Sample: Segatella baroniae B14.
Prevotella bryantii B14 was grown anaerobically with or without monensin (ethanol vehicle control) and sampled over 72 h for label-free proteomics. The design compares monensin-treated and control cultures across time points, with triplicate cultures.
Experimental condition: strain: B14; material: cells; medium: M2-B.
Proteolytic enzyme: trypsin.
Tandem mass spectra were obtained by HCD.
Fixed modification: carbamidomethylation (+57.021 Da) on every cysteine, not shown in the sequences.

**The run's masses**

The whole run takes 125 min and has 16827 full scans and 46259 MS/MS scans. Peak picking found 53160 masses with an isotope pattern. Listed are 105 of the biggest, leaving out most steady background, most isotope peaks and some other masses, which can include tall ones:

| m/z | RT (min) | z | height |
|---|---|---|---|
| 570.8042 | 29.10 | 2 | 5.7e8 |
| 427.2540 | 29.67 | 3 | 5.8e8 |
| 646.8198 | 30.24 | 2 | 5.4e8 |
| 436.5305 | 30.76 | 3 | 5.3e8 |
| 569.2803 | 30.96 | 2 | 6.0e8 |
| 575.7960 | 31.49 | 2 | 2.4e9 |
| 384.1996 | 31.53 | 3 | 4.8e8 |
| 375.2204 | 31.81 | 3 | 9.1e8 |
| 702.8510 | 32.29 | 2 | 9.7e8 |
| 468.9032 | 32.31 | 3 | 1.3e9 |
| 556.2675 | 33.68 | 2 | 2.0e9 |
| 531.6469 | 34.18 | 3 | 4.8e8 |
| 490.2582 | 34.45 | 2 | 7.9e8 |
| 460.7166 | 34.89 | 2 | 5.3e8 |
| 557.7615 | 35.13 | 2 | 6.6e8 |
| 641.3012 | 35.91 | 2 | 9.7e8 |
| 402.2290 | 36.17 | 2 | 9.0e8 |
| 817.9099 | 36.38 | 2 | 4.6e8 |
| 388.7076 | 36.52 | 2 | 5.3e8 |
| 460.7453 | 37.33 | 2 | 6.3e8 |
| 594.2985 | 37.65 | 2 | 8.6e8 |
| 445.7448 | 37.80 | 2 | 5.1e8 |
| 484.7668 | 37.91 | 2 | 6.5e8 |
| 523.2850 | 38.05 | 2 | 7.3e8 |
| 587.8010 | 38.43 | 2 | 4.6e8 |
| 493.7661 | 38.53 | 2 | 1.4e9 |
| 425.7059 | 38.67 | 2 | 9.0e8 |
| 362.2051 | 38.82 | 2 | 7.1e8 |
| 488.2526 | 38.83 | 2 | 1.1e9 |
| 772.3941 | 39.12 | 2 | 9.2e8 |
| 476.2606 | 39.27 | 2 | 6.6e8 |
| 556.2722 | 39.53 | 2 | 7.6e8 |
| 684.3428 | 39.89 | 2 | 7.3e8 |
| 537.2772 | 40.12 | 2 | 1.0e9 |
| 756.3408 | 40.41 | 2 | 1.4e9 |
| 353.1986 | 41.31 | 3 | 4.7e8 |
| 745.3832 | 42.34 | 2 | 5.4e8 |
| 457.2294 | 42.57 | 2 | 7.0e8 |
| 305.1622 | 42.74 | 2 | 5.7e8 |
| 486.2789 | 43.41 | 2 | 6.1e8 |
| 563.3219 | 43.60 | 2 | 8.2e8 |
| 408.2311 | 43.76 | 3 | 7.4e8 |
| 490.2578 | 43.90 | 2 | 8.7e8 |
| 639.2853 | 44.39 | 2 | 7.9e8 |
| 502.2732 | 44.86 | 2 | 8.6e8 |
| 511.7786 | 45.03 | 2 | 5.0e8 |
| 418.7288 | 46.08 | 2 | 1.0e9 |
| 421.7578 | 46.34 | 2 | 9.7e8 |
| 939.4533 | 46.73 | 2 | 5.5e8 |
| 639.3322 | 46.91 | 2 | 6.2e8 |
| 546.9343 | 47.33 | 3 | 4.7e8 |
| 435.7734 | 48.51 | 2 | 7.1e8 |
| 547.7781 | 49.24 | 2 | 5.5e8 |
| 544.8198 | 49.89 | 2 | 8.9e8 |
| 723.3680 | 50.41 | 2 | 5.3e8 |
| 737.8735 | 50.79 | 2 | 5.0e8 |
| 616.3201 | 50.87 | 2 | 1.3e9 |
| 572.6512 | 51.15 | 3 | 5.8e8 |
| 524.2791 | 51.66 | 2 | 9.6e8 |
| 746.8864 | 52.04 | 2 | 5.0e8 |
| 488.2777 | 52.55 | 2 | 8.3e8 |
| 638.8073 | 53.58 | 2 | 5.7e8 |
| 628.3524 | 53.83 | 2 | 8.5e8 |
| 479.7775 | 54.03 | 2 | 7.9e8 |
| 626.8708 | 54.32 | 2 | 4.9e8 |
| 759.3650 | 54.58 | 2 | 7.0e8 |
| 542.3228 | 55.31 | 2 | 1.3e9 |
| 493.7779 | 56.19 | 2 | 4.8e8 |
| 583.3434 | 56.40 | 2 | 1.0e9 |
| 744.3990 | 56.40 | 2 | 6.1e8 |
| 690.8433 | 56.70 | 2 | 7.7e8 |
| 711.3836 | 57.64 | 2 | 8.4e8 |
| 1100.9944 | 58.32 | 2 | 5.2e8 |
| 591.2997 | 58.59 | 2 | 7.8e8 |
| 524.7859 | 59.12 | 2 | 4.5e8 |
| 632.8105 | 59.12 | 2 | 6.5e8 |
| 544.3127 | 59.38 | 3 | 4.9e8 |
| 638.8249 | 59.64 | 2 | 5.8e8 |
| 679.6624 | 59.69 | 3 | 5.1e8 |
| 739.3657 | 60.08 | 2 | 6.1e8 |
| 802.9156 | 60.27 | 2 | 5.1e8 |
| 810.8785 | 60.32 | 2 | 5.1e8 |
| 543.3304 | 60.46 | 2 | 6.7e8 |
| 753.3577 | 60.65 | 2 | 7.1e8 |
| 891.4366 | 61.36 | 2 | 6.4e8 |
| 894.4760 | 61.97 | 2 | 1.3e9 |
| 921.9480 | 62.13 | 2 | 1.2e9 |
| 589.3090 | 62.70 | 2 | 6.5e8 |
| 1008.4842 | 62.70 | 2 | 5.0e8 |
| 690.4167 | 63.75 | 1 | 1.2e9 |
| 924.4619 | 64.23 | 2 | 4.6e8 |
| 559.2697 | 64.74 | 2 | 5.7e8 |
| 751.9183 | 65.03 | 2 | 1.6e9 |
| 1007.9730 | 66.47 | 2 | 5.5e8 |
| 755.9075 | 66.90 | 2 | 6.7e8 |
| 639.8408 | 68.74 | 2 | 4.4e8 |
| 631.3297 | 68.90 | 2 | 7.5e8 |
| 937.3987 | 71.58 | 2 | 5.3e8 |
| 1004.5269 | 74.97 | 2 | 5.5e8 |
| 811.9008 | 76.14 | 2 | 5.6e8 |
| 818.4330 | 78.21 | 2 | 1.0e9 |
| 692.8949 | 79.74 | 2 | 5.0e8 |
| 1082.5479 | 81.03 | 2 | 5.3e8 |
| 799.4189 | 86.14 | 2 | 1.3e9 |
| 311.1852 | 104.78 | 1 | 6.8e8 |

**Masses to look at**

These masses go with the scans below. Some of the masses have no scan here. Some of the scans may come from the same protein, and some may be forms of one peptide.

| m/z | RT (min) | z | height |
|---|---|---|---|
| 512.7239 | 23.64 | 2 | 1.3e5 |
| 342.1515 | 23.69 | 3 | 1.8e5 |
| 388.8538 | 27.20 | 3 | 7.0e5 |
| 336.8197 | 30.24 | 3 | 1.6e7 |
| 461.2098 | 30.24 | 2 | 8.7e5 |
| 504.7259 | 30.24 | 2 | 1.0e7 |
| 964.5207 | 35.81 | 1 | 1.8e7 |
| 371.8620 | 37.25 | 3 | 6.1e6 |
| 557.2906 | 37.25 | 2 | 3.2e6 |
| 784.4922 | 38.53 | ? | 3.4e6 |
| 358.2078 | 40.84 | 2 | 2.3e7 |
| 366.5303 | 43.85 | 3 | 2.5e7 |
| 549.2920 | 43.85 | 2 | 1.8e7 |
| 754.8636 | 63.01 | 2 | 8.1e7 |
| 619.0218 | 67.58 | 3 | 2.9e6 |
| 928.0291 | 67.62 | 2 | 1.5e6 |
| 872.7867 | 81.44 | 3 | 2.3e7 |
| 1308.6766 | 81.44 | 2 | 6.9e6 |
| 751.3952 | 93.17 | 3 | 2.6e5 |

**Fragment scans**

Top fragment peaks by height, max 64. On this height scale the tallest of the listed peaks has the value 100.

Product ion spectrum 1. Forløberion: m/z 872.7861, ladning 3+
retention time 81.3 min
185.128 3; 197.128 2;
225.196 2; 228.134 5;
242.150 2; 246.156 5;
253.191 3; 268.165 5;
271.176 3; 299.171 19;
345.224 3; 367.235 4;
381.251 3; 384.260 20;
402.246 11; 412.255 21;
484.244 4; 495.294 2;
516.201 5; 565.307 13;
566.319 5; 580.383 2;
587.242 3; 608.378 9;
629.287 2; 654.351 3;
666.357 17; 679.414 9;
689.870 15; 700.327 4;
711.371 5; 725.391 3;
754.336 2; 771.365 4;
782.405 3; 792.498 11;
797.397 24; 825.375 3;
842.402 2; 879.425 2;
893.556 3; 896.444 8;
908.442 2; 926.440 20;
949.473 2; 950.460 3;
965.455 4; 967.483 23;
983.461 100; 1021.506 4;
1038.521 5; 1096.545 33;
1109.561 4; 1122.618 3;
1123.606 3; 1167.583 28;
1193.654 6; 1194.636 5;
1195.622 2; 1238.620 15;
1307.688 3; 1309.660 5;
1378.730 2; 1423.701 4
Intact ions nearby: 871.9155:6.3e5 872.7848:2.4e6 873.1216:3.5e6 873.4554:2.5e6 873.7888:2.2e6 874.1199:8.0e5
Peak labels: y2 = 246.156, y3 = 345.224, y4 = 402.246, y5 = 565.307, y6 = 666.357, y7 = 797.397, y8 = 926.440, y9 = 983.461, y10 = 1096.545, y11 = 1167.583, y12 = 1238.620, y13 = 1309.660, y14 = 1423.701, b2 = 185.128, b3 = 242.150, b4 = 299.171, b5 = 412.255, b7 = 608.378, b8 = 679.414, b9 = 792.498, b12 = 1122.618, b13 = 1193.654, b14 = 1307.688, b15 = 1378.730, y9-H2O = 965.455, a4 = 271.176, a5 = 384.260, a7 = 580.383, int. PV = 197.128, int. LGG = 228.134, int. GLP = 268.165, int. GLPV = 367.235, int. LPVA = 381.251
Suggested sequence: ALGGLPVALTNDANAAALGEMTYGVAR [secure, 99%]

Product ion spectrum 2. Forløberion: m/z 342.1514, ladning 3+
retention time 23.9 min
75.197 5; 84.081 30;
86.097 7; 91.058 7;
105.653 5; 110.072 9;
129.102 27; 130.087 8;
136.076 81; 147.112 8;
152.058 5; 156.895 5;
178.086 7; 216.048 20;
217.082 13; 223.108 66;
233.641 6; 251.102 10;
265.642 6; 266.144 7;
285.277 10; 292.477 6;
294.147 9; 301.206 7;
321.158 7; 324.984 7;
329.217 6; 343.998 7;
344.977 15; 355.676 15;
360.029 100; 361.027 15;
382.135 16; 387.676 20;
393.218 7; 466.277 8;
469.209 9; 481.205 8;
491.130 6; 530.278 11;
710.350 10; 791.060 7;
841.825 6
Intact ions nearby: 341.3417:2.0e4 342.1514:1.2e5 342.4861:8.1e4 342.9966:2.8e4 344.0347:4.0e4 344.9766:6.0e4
Peak labels: y1 = 147.112, y2 = 294.147, y3 = 393.218, y4 = 530.278, y4^2+ = 265.642, y6^2+ = 387.676, y7^2+ = 469.209, b2 = 251.102, y1-H2O = 129.102, y1-NH3 = 130.087, y3-CH4SO = 329.217, y4-CH4SO = 466.277, y4-CH4SO^2+ = 233.641, y5-H2O^2+ = 321.158, y6-CH4SO = 710.350, y6-CH4SO^2+ = 355.676, a2 = 223.108, int. DEH = 382.135, int. DEHV = 481.205, Imm-K-NH3 = 84.081, Imm-H = 110.072, Imm-Y = 136.076
Suggested sequence: SYDEHVM[Oxidation]K [secure, 99%]

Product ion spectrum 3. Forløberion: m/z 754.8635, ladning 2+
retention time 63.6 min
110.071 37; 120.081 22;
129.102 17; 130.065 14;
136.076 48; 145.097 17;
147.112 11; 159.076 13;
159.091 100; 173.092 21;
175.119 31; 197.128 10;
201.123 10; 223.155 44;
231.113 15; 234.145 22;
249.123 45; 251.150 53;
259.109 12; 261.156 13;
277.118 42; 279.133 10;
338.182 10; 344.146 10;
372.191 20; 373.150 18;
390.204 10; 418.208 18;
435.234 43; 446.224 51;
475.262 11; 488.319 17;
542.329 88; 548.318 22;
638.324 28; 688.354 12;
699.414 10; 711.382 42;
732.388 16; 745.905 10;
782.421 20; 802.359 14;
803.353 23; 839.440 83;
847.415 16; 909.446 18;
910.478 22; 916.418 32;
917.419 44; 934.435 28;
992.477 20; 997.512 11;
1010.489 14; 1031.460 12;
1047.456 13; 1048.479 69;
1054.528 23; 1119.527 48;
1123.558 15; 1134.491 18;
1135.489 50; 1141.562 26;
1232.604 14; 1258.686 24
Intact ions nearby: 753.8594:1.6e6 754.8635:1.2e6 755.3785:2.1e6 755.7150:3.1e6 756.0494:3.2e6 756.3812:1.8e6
Peak labels: y1 = 175.119, y4 = 488.319, y6 = 732.388, y7 = 847.415, y10 = 1119.527, y11 = 1232.604, b2 = 277.118, b3 = 390.204, y8-NH3 = 917.419, y9-NH3 = 1031.460, b2-H2O = 259.109, b3-H2O = 372.191, a2 = 249.123, Imm-F = 120.081
Suggested sequence: EFLANSDEDSLLR [secure, 99%]
Probably co-isolated: TAISQDHGVTISGSAGAYLPYR, charge 3, m/z 755.38; its peaks: b2 = 173.092, y2 = 338.182, y3 = 435.234, y4 = 548.318, y5 = 711.382, y6 = 782.421, y7 = 839.440, b9 = 909.446, y8 = 910.478, y9 = 997.512, b10 = 1010.489, y10 = 1054.528, y11 = 1141.562

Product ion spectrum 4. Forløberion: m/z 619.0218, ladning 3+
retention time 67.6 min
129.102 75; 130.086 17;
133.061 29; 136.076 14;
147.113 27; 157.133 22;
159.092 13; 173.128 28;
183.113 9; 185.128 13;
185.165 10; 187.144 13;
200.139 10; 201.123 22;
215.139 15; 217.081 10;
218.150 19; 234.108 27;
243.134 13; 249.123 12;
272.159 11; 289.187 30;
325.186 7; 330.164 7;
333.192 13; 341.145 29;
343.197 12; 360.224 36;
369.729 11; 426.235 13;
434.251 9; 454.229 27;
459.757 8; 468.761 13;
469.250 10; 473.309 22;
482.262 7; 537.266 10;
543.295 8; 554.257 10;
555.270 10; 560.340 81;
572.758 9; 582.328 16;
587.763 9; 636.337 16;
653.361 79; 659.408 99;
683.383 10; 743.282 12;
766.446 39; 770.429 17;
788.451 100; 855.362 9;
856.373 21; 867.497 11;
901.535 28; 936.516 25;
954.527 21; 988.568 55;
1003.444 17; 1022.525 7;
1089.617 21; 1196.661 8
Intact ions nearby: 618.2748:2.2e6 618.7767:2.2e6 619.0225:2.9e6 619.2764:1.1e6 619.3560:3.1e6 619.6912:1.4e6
Peak labels: y1 = 147.113, y2 = 218.150, y3 = 289.187, y4 = 360.224, y5 = 473.309, y6 = 560.340, y7 = 659.408, y8 = 788.451, y9 = 901.535, y10 = 988.568, y11 = 1089.617, b2 = 185.128, b6 = 653.361, b7 = 766.446, b8 = 867.497, b8^2+ = 434.251, b9 = 954.527, b11 = 1196.661, y1-H2O = 129.102, y1-NH3 = 130.086, y2-H2O = 200.139, y2-NH3 = 201.123, y3-NH3 = 272.159, y4-NH3 = 343.197, b6-NH3 = 636.337, b9-H2O = 936.516, b9-H2O^2+ = 468.761, b9-NH3^2+ = 469.250, a2 = 157.133, int. IT-CO = 187.144, int. IT = 215.139, int. LE = 243.134, int. SLE = 330.164, int. PEN = 341.145, int. PENI = 454.229
Suggested sequence: ALKPENITSLEVSLAAAK [secure, 99%]

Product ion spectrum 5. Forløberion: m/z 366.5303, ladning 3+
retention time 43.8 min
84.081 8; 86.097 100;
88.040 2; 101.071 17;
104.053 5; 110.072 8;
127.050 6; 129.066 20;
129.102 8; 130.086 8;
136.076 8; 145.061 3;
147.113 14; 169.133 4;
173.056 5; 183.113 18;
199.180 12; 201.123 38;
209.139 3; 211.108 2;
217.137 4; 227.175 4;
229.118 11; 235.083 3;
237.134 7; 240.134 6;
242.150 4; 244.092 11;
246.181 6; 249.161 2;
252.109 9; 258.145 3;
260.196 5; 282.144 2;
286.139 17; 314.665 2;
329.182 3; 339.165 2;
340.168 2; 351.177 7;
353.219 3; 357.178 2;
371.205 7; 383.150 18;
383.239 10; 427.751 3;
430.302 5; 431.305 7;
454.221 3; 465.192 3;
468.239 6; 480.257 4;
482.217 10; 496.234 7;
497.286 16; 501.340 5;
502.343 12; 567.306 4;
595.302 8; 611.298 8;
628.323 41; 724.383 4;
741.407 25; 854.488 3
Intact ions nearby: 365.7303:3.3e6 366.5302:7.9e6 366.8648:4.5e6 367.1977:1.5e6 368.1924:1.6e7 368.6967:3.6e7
Peak labels: y1 = 147.113, y2 = 246.181, y3 = 383.239, y4 = 497.286, y5 = 628.323, y5^2+ = 314.665, y6 = 741.407, y6^2+ = 371.205, y7 = 854.488, y7^2+ = 427.751, b2 = 129.066, b3 = 244.092, b4 = 357.178, y1-H2O = 129.102, y1-NH3 = 130.086, y4-NH3 = 480.257, y5-NH3 = 611.298, y6-NH3 = 724.383, b4-H2O = 339.165, a2 = 101.071, a4 = 329.182, int. GD-CO = 145.061, int. GD = 173.056, int. LL-CO = 199.180, int. DL-CO = 201.123, int. HV-CO = 209.139, int. LL = 227.175, int. DL = 229.118, int. HV = 237.134, int. NH = 252.109, int. GDL = 286.139, int. NHV = 351.177, int. MNH = 383.150, int. MNHV = 482.217, int. LMNH = 496.234, Imm-K-NH3 = 84.081, Imm-L/I = 86.097, Imm-D = 88.040, Imm-M = 104.053, Imm-H = 110.072
Suggested sequence: AGDLLMNHVK [secure, 99%]

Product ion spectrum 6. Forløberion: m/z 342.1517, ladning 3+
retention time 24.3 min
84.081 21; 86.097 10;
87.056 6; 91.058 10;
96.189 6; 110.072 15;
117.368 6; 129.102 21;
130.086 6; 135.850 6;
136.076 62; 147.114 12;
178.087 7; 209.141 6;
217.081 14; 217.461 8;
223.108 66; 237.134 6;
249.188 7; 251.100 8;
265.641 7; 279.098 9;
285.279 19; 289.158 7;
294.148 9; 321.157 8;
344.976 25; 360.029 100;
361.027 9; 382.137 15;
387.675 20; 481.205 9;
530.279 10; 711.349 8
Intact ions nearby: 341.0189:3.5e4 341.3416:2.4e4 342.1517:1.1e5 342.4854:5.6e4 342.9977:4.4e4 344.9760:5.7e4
The same precursor as scan 2 and at about the same time. The peaks in common include that scan's b2, y1, y2, y4, y4^2+ and y6^2+.
Peak labels: y1 = 147.114, y2 = 294.148, y4 = 530.279, y4^2+ = 265.641, y6^2+ = 387.675, b2 = 251.100, y1-H2O = 129.102, y1-NH3 = 130.086, y5-H2O^2+ = 321.157, a2 = 223.108, int. HV-CO = 209.141, int. HV = 237.134, int. YD = 279.098, int. DEH = 382.137, int. DEHV = 481.205, Imm-K-NH3 = 84.081, Imm-H = 110.072, Imm-Y = 136.076
Suggested sequence: SYDEHVM[Oxidation]K [secure, 99%]

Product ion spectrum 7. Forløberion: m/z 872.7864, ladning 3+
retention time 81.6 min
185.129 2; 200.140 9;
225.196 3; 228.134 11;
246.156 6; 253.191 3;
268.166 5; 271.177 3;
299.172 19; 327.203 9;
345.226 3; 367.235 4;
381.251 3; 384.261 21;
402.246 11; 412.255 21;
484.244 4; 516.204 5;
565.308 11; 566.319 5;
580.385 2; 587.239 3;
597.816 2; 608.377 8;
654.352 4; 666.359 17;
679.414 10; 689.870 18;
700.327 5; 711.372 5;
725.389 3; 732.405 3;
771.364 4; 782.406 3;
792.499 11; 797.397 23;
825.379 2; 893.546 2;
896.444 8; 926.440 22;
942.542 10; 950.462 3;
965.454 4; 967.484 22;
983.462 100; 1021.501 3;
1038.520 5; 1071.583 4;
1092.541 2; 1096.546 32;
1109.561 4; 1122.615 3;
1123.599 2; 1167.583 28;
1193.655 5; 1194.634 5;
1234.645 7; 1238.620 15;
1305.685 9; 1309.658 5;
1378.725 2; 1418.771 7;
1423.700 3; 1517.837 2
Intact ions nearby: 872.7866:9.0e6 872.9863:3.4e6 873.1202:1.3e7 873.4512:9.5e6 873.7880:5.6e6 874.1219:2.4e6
Same precursor as scan 1 and at about the same time. The peaks in common include that scan's y7, y8, y9, y10, y11, y12, y13 and y14.
Peak labels: y2 = 246.156, y3 = 345.226, y4 = 402.246, y5 = 565.308, y6 = 666.359, y7 = 797.397, y8 = 926.440, y9 = 983.462, y10 = 1096.546, y11 = 1167.583, y12 = 1238.620, y13 = 1309.658, y14 = 1423.700, b2 = 185.129, b4 = 299.172, b5 = 412.255, b7 = 608.377, b8 = 679.414, b9 = 792.499, b10 = 893.546, b12 = 1122.615, b13 = 1193.655, b15 = 1378.725, y9-H2O = 965.454, a4 = 271.177, a5 = 384.261, a7 = 580.385, int. GLP = 268.166, int. GLPV = 367.235, int. LPVA = 381.251
Suggested sequence: ALGGLPVALTNDANAAALGEMTYGVAR [secure, 99%]
Probably co-isolated: NIVIAYEPIWAIGTGK, charge 2, m/z 872.99; its peaks: b2 = 228.134, b3 = 327.203, y7 = 732.405, y9 = 942.542, y10 = 1071.583, y11 = 1234.645, y12 = 1305.685, y13 = 1418.771, y14 = 1517.837

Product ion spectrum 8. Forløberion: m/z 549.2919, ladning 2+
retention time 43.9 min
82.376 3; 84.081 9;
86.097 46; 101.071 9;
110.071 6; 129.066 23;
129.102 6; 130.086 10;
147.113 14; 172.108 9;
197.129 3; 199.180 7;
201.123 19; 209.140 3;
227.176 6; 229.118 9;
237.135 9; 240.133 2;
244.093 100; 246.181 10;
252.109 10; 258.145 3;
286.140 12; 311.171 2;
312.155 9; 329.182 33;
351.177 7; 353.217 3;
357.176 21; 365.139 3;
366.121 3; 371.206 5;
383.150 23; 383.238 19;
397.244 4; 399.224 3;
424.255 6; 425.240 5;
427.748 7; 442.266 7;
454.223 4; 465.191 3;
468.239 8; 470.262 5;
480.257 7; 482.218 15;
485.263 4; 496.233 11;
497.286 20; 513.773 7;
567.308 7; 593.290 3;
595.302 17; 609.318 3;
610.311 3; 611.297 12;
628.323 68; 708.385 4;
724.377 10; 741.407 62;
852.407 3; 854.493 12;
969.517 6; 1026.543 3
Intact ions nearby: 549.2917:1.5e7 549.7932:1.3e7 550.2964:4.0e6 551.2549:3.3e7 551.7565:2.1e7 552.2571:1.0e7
Same neutral mass as scan 5, in a different charge state and at about the same time. The peaks in common include that scan's y2, y3, y4, y5, y6, y6^2+, y7 and y7^2+.
Peak labels: y1 = 147.113, y2 = 246.181, y3 = 383.238, y4 = 497.286, y5 = 628.323, y6 = 741.407, y6^2+ = 371.206, y7 = 854.493, y7^2+ = 427.748, y8 = 969.517, y8^2+ = 485.263, y9 = 1026.543, y9^2+ = 513.773, b2 = 129.066, b3 = 244.093, b4 = 357.176, b5 = 470.262, b8 = 852.407, y1-H2O = 129.102, y1-NH3 = 130.086, y4-NH3 = 480.257, y5-NH3 = 611.297, y6-NH3 = 724.377, a2 = 101.071, a4 = 329.182, a5 = 442.266, int. LL-CO = 199.180, int. DL-CO = 201.123, int. HV-CO = 209.140, int. LL = 227.176, int. DL = 229.118, int. HV = 237.135, int. NH = 252.109, int. GDL = 286.140, int. NHV = 351.177, int. MNH = 383.150, int. GDLL = 399.224, int. MNHV = 482.218, int. LMNH = 496.233, Imm-K-NH3 = 84.081, Imm-L/I = 86.097, Imm-H = 110.071
Suggested sequence: AGDLLMNHVK [secure, 99%]

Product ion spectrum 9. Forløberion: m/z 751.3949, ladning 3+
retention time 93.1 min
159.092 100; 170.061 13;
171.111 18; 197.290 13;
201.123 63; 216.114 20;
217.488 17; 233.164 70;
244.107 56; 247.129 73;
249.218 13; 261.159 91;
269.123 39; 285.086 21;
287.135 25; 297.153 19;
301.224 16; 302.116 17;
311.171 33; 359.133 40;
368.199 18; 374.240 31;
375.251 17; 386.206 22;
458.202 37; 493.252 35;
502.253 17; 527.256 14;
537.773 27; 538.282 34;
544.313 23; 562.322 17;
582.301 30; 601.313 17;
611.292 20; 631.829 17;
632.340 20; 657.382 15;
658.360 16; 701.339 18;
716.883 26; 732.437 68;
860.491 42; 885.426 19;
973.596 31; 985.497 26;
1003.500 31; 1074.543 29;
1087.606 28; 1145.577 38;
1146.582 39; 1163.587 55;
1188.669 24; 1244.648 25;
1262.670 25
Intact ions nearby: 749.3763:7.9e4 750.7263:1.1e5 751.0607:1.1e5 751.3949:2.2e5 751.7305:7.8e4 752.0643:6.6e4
Peak labels: y2 = 247.129, b2 = 261.159, b3 = 374.240, b5 = 562.322, b12 = 1163.587, b13 = 1262.670, b5-H2O = 544.313, b10-H2O = 1003.500, b11-H2O = 1074.543, b12-H2O = 1145.577, b13-H2O = 1244.648, a2 = 233.164, int. GASA = 287.135, int. GWD = 359.133, int. VGWD = 458.202, Imm-W = 159.092, b12-H2O iso1 = 1146.582
Suggested sequence: FLISTLDGSSAAVLGASAVGWDI via the M+2 peak [probable, 90%]

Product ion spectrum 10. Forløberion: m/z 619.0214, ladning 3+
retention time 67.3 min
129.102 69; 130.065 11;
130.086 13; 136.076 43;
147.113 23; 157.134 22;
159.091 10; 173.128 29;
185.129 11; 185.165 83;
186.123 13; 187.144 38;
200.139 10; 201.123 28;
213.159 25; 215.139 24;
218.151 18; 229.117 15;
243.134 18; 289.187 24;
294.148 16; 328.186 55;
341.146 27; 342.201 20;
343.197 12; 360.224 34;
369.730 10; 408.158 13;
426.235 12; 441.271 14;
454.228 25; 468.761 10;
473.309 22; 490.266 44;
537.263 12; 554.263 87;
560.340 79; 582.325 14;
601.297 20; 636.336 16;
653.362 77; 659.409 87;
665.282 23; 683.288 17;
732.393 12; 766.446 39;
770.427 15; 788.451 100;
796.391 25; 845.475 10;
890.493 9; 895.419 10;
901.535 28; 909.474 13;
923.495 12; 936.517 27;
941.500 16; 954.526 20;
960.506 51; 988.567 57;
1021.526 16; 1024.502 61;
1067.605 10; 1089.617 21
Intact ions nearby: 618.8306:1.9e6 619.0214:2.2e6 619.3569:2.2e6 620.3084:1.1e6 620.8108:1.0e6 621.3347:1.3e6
Same precursor as scan 4 and at about the same time. Shared peaks include scan 4's y4, y5, y6, y7, y8, y9, y10 and y11.
Peak labels: y1 = 147.113, y2 = 218.151, y3 = 289.187, y4 = 360.224, y5 = 473.309, y6 = 560.340, y7 = 659.409, y8 = 788.451, y9 = 901.535, y10 = 988.567, y11 = 1089.617, b2 = 185.129, b6 = 653.362, b7 = 766.446, b9 = 954.526, b10 = 1067.605, y1-H2O = 129.102, y1-NH3 = 130.086, y2-H2O = 200.139, y2-NH3 = 201.123, y4-NH3 = 343.197, b6-NH3 = 636.336, b9-H2O = 936.517, b9-H2O^2+ = 468.761, a2 = 157.134, int. IT-CO = 187.144, int. IT = 215.139, int. EV = 229.117, int. LE = 243.134, int. PEN = 341.146, int. LEV = 342.201, int. PENI = 454.228
Suggested sequence: ALKPENITSLEVSLAAAK [secure, 99%]

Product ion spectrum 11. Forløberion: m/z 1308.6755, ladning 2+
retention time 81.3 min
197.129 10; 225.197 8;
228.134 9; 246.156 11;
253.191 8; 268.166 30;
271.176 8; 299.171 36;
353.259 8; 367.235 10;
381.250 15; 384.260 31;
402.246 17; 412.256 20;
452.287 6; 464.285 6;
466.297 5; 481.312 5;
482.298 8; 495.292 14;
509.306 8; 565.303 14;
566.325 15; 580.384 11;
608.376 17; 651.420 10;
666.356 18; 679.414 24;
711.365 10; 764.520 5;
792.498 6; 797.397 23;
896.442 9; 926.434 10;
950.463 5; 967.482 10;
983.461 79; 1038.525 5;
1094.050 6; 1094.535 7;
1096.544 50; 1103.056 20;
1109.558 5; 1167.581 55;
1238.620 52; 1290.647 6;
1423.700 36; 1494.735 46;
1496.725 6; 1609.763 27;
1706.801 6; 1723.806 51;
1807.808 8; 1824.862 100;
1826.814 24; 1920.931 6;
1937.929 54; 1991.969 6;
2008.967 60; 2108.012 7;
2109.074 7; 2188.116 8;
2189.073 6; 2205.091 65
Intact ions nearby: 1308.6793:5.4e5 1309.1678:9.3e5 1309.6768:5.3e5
Same neutral mass as scan 1, in a different charge state and at about the same time. Recurring here: scan 1's y6, y7, y8, y9, y10, y11, y12 and y14.
Peak labels: y2 = 246.156, y4 = 402.246, y5 = 565.303, y6 = 666.356, y7 = 797.397, y8 = 926.434, y9 = 983.461, y10 = 1096.544, y11 = 1167.581, y12 = 1238.620, y14 = 1423.700, y15 = 1494.735, y16 = 1609.763, y17 = 1723.806, y18 = 1824.862, y19 = 1937.929, y20 = 2008.967, y22 = 2205.091, y22^2+ = 1103.056, b4 = 299.171, b5 = 412.256, b6 = 509.306, b7 = 608.376, b8 = 679.414, b9 = 792.498, y22-H2O^2+ = 1094.050, y22-NH3^2+ = 1094.535, a4 = 271.176, a5 = 384.260, a6 = 481.312, a7 = 580.384, a8 = 651.420, int. PV = 197.129, int. LGG = 228.134, int. GLP = 268.166, int. GLPV = 367.235, int. LPVA = 381.250, int. PVALT = 482.298
Suggested sequence: ALGGLPVALTNDANAAALGEMTYGVAR [secure, 99%]

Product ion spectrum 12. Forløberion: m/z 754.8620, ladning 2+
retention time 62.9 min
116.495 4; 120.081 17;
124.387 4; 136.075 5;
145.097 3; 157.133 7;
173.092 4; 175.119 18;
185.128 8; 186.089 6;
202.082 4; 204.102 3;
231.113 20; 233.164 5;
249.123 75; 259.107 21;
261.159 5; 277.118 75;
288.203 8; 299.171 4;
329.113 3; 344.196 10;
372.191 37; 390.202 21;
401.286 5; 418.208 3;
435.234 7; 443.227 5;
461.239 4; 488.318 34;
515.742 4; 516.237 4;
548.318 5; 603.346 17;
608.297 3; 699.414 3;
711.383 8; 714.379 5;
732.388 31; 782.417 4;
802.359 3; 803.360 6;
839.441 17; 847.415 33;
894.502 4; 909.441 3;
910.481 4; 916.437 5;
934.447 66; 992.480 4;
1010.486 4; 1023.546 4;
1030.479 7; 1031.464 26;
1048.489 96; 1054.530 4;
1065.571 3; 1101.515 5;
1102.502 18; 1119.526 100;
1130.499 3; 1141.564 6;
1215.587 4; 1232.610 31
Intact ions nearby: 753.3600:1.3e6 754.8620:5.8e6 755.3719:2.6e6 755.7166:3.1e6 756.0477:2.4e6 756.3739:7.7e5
The same precursor as scan 3. Shared peaks include scan 3's b2, b3, y1, y4, y6, y7, y10 and y11.
Peak labels: y1 = 175.119, y2 = 288.203, y3 = 401.286, y4 = 488.318, y5 = 603.346, y6 = 732.388, y7 = 847.415, y8 = 934.447, y9 = 1048.489, y10 = 1119.526, y11 = 1232.610, b2 = 277.118, b3 = 390.202, b4 = 461.239, y6-H2O = 714.379, y8-H2O = 916.437, y9-H2O = 1030.479, y9-NH3 = 1031.464, y9-H2O^2+ = 515.742, y9-NH3^2+ = 516.237, y10-H2O = 1101.515, y10-NH3 = 1102.502, y11-NH3 = 1215.587, y11-NH3^2+ = 608.297, b2-H2O = 259.107, b3-H2O = 372.191, b4-H2O = 443.227, a2 = 249.123, int. LA-CO = 157.133, int. LA = 185.128, int. AN = 186.089, int. NS = 202.082, int. FL-CO = 233.164, int. FL = 261.159, int. LAN = 299.171, Imm-F = 120.081
Suggested sequence: EFLANSDEDSLLR [secure, 99%]
Probably co-isolated: TAISQDHGVTISGSAGAYLPYR, charge 3, m/z 755.38; its peaks: b2 = 173.092, y3 = 435.234, y4 = 548.318, y5 = 711.383, y6 = 782.417, y7 = 839.441, b9 = 909.441, y8 = 910.481, b10 = 1010.486, y10 = 1054.530, y11 = 1141.564

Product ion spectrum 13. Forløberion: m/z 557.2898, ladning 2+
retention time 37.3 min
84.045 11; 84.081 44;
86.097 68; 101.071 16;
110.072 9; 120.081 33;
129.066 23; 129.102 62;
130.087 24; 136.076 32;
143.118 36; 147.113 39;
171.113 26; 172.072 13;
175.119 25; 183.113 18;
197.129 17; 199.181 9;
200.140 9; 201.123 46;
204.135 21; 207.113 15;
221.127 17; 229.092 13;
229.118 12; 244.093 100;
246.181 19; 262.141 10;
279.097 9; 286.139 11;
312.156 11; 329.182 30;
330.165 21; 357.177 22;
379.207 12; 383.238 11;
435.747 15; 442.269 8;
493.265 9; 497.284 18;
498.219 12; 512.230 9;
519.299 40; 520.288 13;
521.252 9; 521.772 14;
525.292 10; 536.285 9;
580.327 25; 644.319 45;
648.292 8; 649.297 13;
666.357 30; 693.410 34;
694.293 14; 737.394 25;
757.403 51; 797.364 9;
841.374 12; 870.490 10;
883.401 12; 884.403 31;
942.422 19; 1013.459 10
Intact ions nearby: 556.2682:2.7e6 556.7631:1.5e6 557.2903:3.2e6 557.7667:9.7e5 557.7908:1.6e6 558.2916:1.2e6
Compared with scan 8, the neutral mass is about 16.00 Da heavier. Recurring here: that scan's b2, b3, b4, y1, y2, y3 and y4. Moved by the same mass, divided by the ion's charge: that scan's y5 to 644.319, y6 to 757.403, y6^2+ to 379.207, y7 to 870.490, y7^2+ to 435.747.
Peak labels: y1 = 147.113, y2 = 246.181, y3 = 383.238, y4 = 497.284, y5 = 644.319, y6 = 757.403, y6^2+ = 379.207, y7 = 870.490, y7^2+ = 435.747, y8^2+ = 493.265, y9^2+ = 521.772, b2 = 129.066, b3 = 244.093, b4 = 357.177, y1-H2O = 129.102, y1-NH3 = 130.087, a2 = 101.071, a4 = 329.182, precursor-CH4SO^2+ = 525.292, int. GDL = 286.139, int. LM[Oxidation]NH = 512.230, Imm-K-NH3 = 84.081, Imm-L/I = 86.097, Imm-H = 110.072
Suggested sequence: AGDLLM[Oxidation]NHVK [secure, 99%]

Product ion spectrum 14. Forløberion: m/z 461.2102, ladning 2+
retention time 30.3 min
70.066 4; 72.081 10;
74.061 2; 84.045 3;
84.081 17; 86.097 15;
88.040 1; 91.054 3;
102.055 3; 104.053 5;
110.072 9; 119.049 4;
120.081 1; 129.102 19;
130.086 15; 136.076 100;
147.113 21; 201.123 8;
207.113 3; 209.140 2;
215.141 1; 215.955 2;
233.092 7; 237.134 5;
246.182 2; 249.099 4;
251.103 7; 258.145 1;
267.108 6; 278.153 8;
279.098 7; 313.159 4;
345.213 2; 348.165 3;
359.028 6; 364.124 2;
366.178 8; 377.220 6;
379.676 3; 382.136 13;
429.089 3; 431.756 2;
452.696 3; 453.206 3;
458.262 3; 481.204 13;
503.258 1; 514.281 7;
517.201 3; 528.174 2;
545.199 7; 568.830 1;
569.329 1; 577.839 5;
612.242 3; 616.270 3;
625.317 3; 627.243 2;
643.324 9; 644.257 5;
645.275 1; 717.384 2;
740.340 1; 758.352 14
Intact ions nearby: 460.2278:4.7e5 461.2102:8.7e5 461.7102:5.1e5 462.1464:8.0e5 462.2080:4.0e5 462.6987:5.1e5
Peak labels: y1 = 147.113, y2 = 278.153, y3 = 377.220, y4 = 514.281, y5 = 643.324, y6 = 758.352, y6^2+ = 379.676, b2 = 279.098, b4 = 545.199, y1-H2O = 129.102, y1-NH3 = 130.086, y5-H2O = 625.317, y5-H2O^2+ = 313.159, y6-H2O = 740.340, a2 = 251.103, a4 = 517.201, precursor-NH3^2+ = 452.696, int. HV-CO = 209.140, int. HV = 237.134, int. EH-H2O = 249.099, int. EH = 267.108, int. EHV-H2O = 348.165, int. DEH-H2O = 364.124, int. EHV = 366.178, int. DEH = 382.136, int. DEHV = 481.204, Imm-V = 72.081, Imm-E-H2O = 84.045, Imm-K-NH3 = 84.081, Imm-D = 88.040, Imm-E = 102.055, Imm-M = 104.053, Imm-H = 110.072, Imm-Y = 136.076
Suggested sequence: YDEHVMK [secure, 99%]

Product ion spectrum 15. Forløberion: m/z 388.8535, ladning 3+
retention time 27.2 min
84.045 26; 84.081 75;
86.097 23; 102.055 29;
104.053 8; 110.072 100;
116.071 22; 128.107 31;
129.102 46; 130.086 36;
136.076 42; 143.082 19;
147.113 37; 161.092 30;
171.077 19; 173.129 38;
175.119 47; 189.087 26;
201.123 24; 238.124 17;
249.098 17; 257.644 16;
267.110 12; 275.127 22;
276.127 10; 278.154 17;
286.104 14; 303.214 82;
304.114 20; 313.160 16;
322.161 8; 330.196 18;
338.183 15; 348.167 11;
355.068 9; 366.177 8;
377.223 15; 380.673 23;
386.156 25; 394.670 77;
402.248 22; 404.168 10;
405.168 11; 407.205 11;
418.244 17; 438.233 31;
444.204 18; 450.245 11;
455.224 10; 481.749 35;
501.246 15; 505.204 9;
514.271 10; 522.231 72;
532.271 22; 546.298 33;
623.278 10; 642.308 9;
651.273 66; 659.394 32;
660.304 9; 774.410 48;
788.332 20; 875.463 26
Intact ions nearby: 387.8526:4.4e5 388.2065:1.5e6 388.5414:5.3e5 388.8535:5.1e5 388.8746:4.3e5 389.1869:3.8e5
Relative to scan 14, the neutral mass is about 243.13 Da heavier. Shared peaks include scan 14's y1, y2 and y3. Shifted by that mass: that scan's b2 to 522.231 (b4 here), b4 to 788.332 (b6 here).
Peak labels: y1 = 147.113, y2 = 278.154, y3 = 377.223, y4^2+ = 257.644, b3 = 407.205, b4 = 522.231, b5 = 651.273, b6 = 788.332, b6^2+ = 394.670, b7^2+ = 444.204, y1-H2O = 129.102, y1-NH3 = 130.086, y5-H2O^2+ = 313.160, b4-NH3 = 505.204, b6-NH3^2+ = 386.156, a5 = 623.278, int. EHV-H2O = 348.167, int. EHV = 366.177, Imm-E-H2O = 84.045, Imm-K-NH3 = 84.081, Imm-E = 102.055, Imm-M = 104.053, Imm-H = 110.072, Imm-Y = 136.076
Suggested sequence: RSYDEHVMK [secure, 99%]

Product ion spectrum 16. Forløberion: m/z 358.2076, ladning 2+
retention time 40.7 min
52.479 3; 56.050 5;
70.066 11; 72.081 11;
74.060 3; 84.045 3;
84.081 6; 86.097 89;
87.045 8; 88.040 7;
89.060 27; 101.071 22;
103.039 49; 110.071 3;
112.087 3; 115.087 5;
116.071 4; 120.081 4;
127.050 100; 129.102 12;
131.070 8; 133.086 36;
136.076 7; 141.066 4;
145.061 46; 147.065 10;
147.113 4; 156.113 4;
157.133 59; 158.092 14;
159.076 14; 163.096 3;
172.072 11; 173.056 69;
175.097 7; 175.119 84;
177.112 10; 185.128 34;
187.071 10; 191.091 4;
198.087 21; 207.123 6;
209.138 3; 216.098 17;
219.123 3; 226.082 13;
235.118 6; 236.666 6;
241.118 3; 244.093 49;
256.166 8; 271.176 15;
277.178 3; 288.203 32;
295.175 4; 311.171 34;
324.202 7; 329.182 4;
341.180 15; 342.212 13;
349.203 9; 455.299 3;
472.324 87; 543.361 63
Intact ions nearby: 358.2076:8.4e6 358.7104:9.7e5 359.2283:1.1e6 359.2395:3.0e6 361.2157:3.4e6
Peak labels: y1 = 175.119, y2 = 288.203, y4 = 472.324, y4^2+ = 236.666, y5 = 543.361, b2 = 173.056, b3 = 244.093, y1-NH3 = 158.092, y2-NH3 = 271.176, y3-NH3 = 342.212, y4-NH3 = 455.299, b3-H2O = 226.082, a2 = 145.061, a3 = 216.098, precursor-H2O^2+ = 349.203, int. AL-CO = 157.133, int. DA-CO = 159.076, int. AL = 185.128, int. DA = 187.071, int. ALA = 256.166, Imm-L/I = 86.097, Imm-D = 88.040, Imm-R-NH3 = 112.087
Suggested sequence: GDALALR [favoured, 80%]

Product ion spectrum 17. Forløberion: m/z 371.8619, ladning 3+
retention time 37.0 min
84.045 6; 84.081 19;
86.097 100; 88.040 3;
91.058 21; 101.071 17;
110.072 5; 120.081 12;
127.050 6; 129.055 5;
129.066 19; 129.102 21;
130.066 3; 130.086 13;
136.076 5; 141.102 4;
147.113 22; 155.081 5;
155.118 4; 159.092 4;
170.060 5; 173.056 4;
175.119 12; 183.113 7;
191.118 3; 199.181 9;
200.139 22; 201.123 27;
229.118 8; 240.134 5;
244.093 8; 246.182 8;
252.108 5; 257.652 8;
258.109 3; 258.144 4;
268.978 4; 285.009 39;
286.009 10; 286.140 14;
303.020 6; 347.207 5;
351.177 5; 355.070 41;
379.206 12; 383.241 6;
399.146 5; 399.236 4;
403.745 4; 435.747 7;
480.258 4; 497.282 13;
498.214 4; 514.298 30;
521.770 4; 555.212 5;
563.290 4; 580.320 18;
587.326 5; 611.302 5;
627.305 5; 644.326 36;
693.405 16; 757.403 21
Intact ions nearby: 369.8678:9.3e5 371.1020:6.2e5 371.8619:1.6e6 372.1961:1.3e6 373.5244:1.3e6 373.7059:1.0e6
Same neutral mass as scan 13, in a different charge state and at about the same time. Recurring here: scan 13's y1, y2, y3, y4, y6, y6^2+, y7^2+ and y9^2+.
Peak labels: y1 = 147.113, y2 = 246.182, y3 = 383.241, y4 = 497.282, y6 = 757.403, y6^2+ = 379.206, y7^2+ = 435.747, y9^2+ = 521.770, b2 = 129.066, b3 = 244.093, y1-H2O = 129.102, y1-NH3 = 130.086, y4-NH3 = 480.258, y5-CH4SO = 580.320, y6-CH4SO = 693.405, y6-CH4SO^2+ = 347.207, a2 = 101.071, int. GDL = 286.140, int. NHV = 351.177, int. M[Oxidation]NH = 399.146, int. M[Oxidation]NHV = 498.214, Imm-K-NH3 = 84.081, Imm-L/I = 86.097, Imm-D = 88.040, Imm-H = 110.072
Suggested sequence: AGDLLM[Oxidation]NHVK [secure, 99%]

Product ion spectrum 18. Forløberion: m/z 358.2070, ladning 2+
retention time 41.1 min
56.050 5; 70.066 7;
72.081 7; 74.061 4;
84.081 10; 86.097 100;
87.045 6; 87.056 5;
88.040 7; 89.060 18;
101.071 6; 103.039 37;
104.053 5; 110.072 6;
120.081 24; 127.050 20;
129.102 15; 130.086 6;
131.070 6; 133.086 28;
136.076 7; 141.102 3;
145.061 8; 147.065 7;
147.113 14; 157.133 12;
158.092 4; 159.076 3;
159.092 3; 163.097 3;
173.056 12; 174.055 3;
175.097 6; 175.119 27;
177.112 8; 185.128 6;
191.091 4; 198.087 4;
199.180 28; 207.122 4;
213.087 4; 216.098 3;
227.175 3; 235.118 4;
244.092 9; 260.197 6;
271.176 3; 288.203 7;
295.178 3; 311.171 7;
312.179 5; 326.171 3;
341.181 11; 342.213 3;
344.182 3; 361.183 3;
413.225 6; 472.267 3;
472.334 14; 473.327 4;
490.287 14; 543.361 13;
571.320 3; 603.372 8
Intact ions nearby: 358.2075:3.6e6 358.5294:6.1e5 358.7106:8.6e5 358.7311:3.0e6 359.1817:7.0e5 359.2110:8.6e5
Peak labels: y1 = 175.119, y2 = 288.203, y5 = 543.361, b2 = 173.056, b3 = 244.092, y1-NH3 = 158.092, y2-NH3 = 271.176, y3-NH3 = 342.213, a2 = 145.061, a3 = 216.098, Imm-L/I = 86.097, Imm-D = 88.040
Suggested sequence: GDALALR [probable, 90%]

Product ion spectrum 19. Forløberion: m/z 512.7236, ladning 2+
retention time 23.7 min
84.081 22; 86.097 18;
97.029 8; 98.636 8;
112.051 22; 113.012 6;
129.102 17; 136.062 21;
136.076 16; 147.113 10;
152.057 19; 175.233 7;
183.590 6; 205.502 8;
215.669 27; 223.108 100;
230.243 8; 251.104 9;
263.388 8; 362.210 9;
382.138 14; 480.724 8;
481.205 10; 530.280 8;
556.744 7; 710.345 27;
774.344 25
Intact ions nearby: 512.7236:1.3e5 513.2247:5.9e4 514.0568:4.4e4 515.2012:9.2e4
The same neutral mass as scan 2, at another charge and at about the same time. Shared peaks include scan 2's b2, y1 and y4.
Peak labels: y1 = 147.113, y4 = 530.280, y6 = 774.344, b2 = 251.104, y1-H2O = 129.102, y6-CH4SO = 710.345, a2 = 223.108, precursor-CH4SO^2+ = 480.724, int. DEH = 382.138, int. DEHV = 481.205, Imm-K-NH3 = 84.081, Imm-Y = 136.076
Suggested sequence: SYDEHVM[Oxidation]K [probable, 90%]

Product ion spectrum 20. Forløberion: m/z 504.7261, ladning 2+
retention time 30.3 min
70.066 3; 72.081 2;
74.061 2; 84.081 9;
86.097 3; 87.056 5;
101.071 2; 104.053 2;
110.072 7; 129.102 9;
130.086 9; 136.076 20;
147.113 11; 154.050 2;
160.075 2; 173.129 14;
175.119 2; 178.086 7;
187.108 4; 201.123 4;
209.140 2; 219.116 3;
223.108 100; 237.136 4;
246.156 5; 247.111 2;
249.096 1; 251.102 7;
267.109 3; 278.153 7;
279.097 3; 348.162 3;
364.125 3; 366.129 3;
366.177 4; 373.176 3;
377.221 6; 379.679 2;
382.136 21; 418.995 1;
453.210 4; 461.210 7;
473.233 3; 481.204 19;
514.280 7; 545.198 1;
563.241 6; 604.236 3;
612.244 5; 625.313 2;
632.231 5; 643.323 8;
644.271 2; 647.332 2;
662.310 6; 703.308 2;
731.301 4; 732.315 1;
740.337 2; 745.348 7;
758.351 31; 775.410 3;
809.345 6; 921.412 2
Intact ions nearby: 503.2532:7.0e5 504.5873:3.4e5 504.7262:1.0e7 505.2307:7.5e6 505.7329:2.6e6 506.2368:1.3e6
Compared with scan 2, the neutral mass is about 15.99 Da lighter. Shared peaks include scan 2's b2 and y1. Shifted by that mass, divided by the ion's charge: scan 2's y2 to 278.153, y3 to 377.221, y4 to 514.280, y6^2+ to 379.679, y7^2+ to 461.210.
Peak labels: y1 = 147.113, y2 = 278.153, y3 = 377.221, y4 = 514.280, y5 = 643.323, y6 = 758.351, y6^2+ = 379.679, y7 = 921.412, y7^2+ = 461.210, b2 = 251.102, b3 = 366.129, b5 = 632.231, b6 = 731.301, y1-H2O = 129.102, y1-NH3 = 130.086, y5-H2O = 625.313, y6-H2O = 740.337, a2 = 223.108, a5 = 604.236, a6 = 703.308, int. HV-CO = 209.140, int. HV = 237.136, int. EH-H2O = 249.096, int. EH = 267.109, int. YD = 279.097, int. DEH-H2O = 364.125, int. EHV = 366.177, int. DEH = 382.136, int. DEHV = 481.204, int. YDEH = 545.198, Imm-V = 72.081, Imm-K-NH3 = 84.081, Imm-M = 104.053, Imm-H = 110.072, Imm-Y = 136.076
Suggested sequence: SYDEHVMK [secure, 99%]

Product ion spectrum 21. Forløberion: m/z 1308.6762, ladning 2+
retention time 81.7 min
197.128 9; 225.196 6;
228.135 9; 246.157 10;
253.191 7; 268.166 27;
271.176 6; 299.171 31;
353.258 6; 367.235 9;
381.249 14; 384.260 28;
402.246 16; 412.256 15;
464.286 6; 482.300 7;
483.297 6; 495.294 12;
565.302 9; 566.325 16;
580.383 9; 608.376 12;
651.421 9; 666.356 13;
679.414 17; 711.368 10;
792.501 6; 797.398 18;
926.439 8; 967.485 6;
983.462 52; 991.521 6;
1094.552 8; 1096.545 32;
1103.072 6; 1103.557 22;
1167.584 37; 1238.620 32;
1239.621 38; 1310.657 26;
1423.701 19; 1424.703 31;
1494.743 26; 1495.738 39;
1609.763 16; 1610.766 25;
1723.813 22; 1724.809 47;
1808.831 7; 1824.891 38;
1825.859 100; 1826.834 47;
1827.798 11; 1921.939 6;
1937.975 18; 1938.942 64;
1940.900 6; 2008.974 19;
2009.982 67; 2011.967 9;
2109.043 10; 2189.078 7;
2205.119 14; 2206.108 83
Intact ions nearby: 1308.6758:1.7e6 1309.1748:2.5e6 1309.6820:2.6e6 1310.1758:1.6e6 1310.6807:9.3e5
Same neutral mass as scan 7, at another charge and at about the same time. Shared peaks include that scan's y6, y7, y8, y9, y10, y11, y12 and y14.
Peak labels: y2 = 246.157, y4 = 402.246, y6 = 666.356, y7 = 797.398, y8 = 926.439, y9 = 983.462, y10 = 1096.545, y11 = 1167.584, y12 = 1238.620, y14 = 1423.701, y15 = 1494.743, y16 = 1609.763, y17 = 1723.813, y20 = 2008.974, b4 = 299.171, b5 = 412.256, b7 = 608.376, b8 = 679.414, b9 = 792.501, a4 = 271.176, a5 = 384.260, a7 = 580.383, a8 = 651.421, int. LGG = 228.135, int. GLP = 268.166, int. GLPV = 367.235, int. LPVA = 381.249, int. PVALT = 482.300, y12 iso1 = 1239.621, y14 iso1 = 1424.703, y15 iso1 = 1495.738, y16 iso1 = 1610.766
Suggested sequence: ALGGLPVALTNDANAAALGEMTYGVAR [secure, 99%]

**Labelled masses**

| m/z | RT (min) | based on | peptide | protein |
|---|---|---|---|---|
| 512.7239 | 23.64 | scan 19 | SYDEHVM[Oxidation]K | glcK |
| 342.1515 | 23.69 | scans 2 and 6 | SYDEHVM[Oxidation]K | glcK |
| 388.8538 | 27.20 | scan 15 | RSYDEHVMK | glcK |
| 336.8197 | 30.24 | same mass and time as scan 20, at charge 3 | SYDEHVMK | glcK |
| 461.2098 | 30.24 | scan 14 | YDEHVMK | glcK |
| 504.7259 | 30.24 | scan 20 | SYDEHVMK | glcK |
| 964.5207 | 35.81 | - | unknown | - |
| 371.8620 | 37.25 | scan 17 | AGDLLM[Oxidation]NHVK | glcK |
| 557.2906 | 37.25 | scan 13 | AGDLLM[Oxidation]NHVK | glcK |
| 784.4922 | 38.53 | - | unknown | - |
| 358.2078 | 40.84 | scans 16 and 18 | GDALALR | glcK |
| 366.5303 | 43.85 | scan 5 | AGDLLMNHVK | glcK |
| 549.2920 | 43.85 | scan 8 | AGDLLMNHVK | glcK |
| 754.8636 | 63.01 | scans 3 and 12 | EFLANSDEDSLLR | glcK |
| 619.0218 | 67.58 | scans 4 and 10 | ALKPENITSLEVSLAAAK | glcK |
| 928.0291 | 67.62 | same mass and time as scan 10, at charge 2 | ALKPENITSLEVSLAAAK | glcK |
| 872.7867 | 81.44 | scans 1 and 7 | ALGGLPVALTNDANAAALGEMTYGVAR | glcK |
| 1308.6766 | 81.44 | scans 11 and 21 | ALGGLPVALTNDANAAALGEMTYGVAR | glcK |
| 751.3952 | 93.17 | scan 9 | FLISTLDGSSAAVLGASAVGWDI via the M+2 peak | glcK |

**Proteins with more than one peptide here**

- Scans 1, 2, 3, 4, 5, 6, 7, 8, 9, 10, 11, 12, 13, 14, 15, 17, 18, 19, 20 and 21: 9 peptides of Glucokinase (glcK, D8DZL8, Segatella baroniae). These scans cover residues 109-135, 207-244, 278-296 and 304-326 of its 326 residues. Scan 16 may belong here too.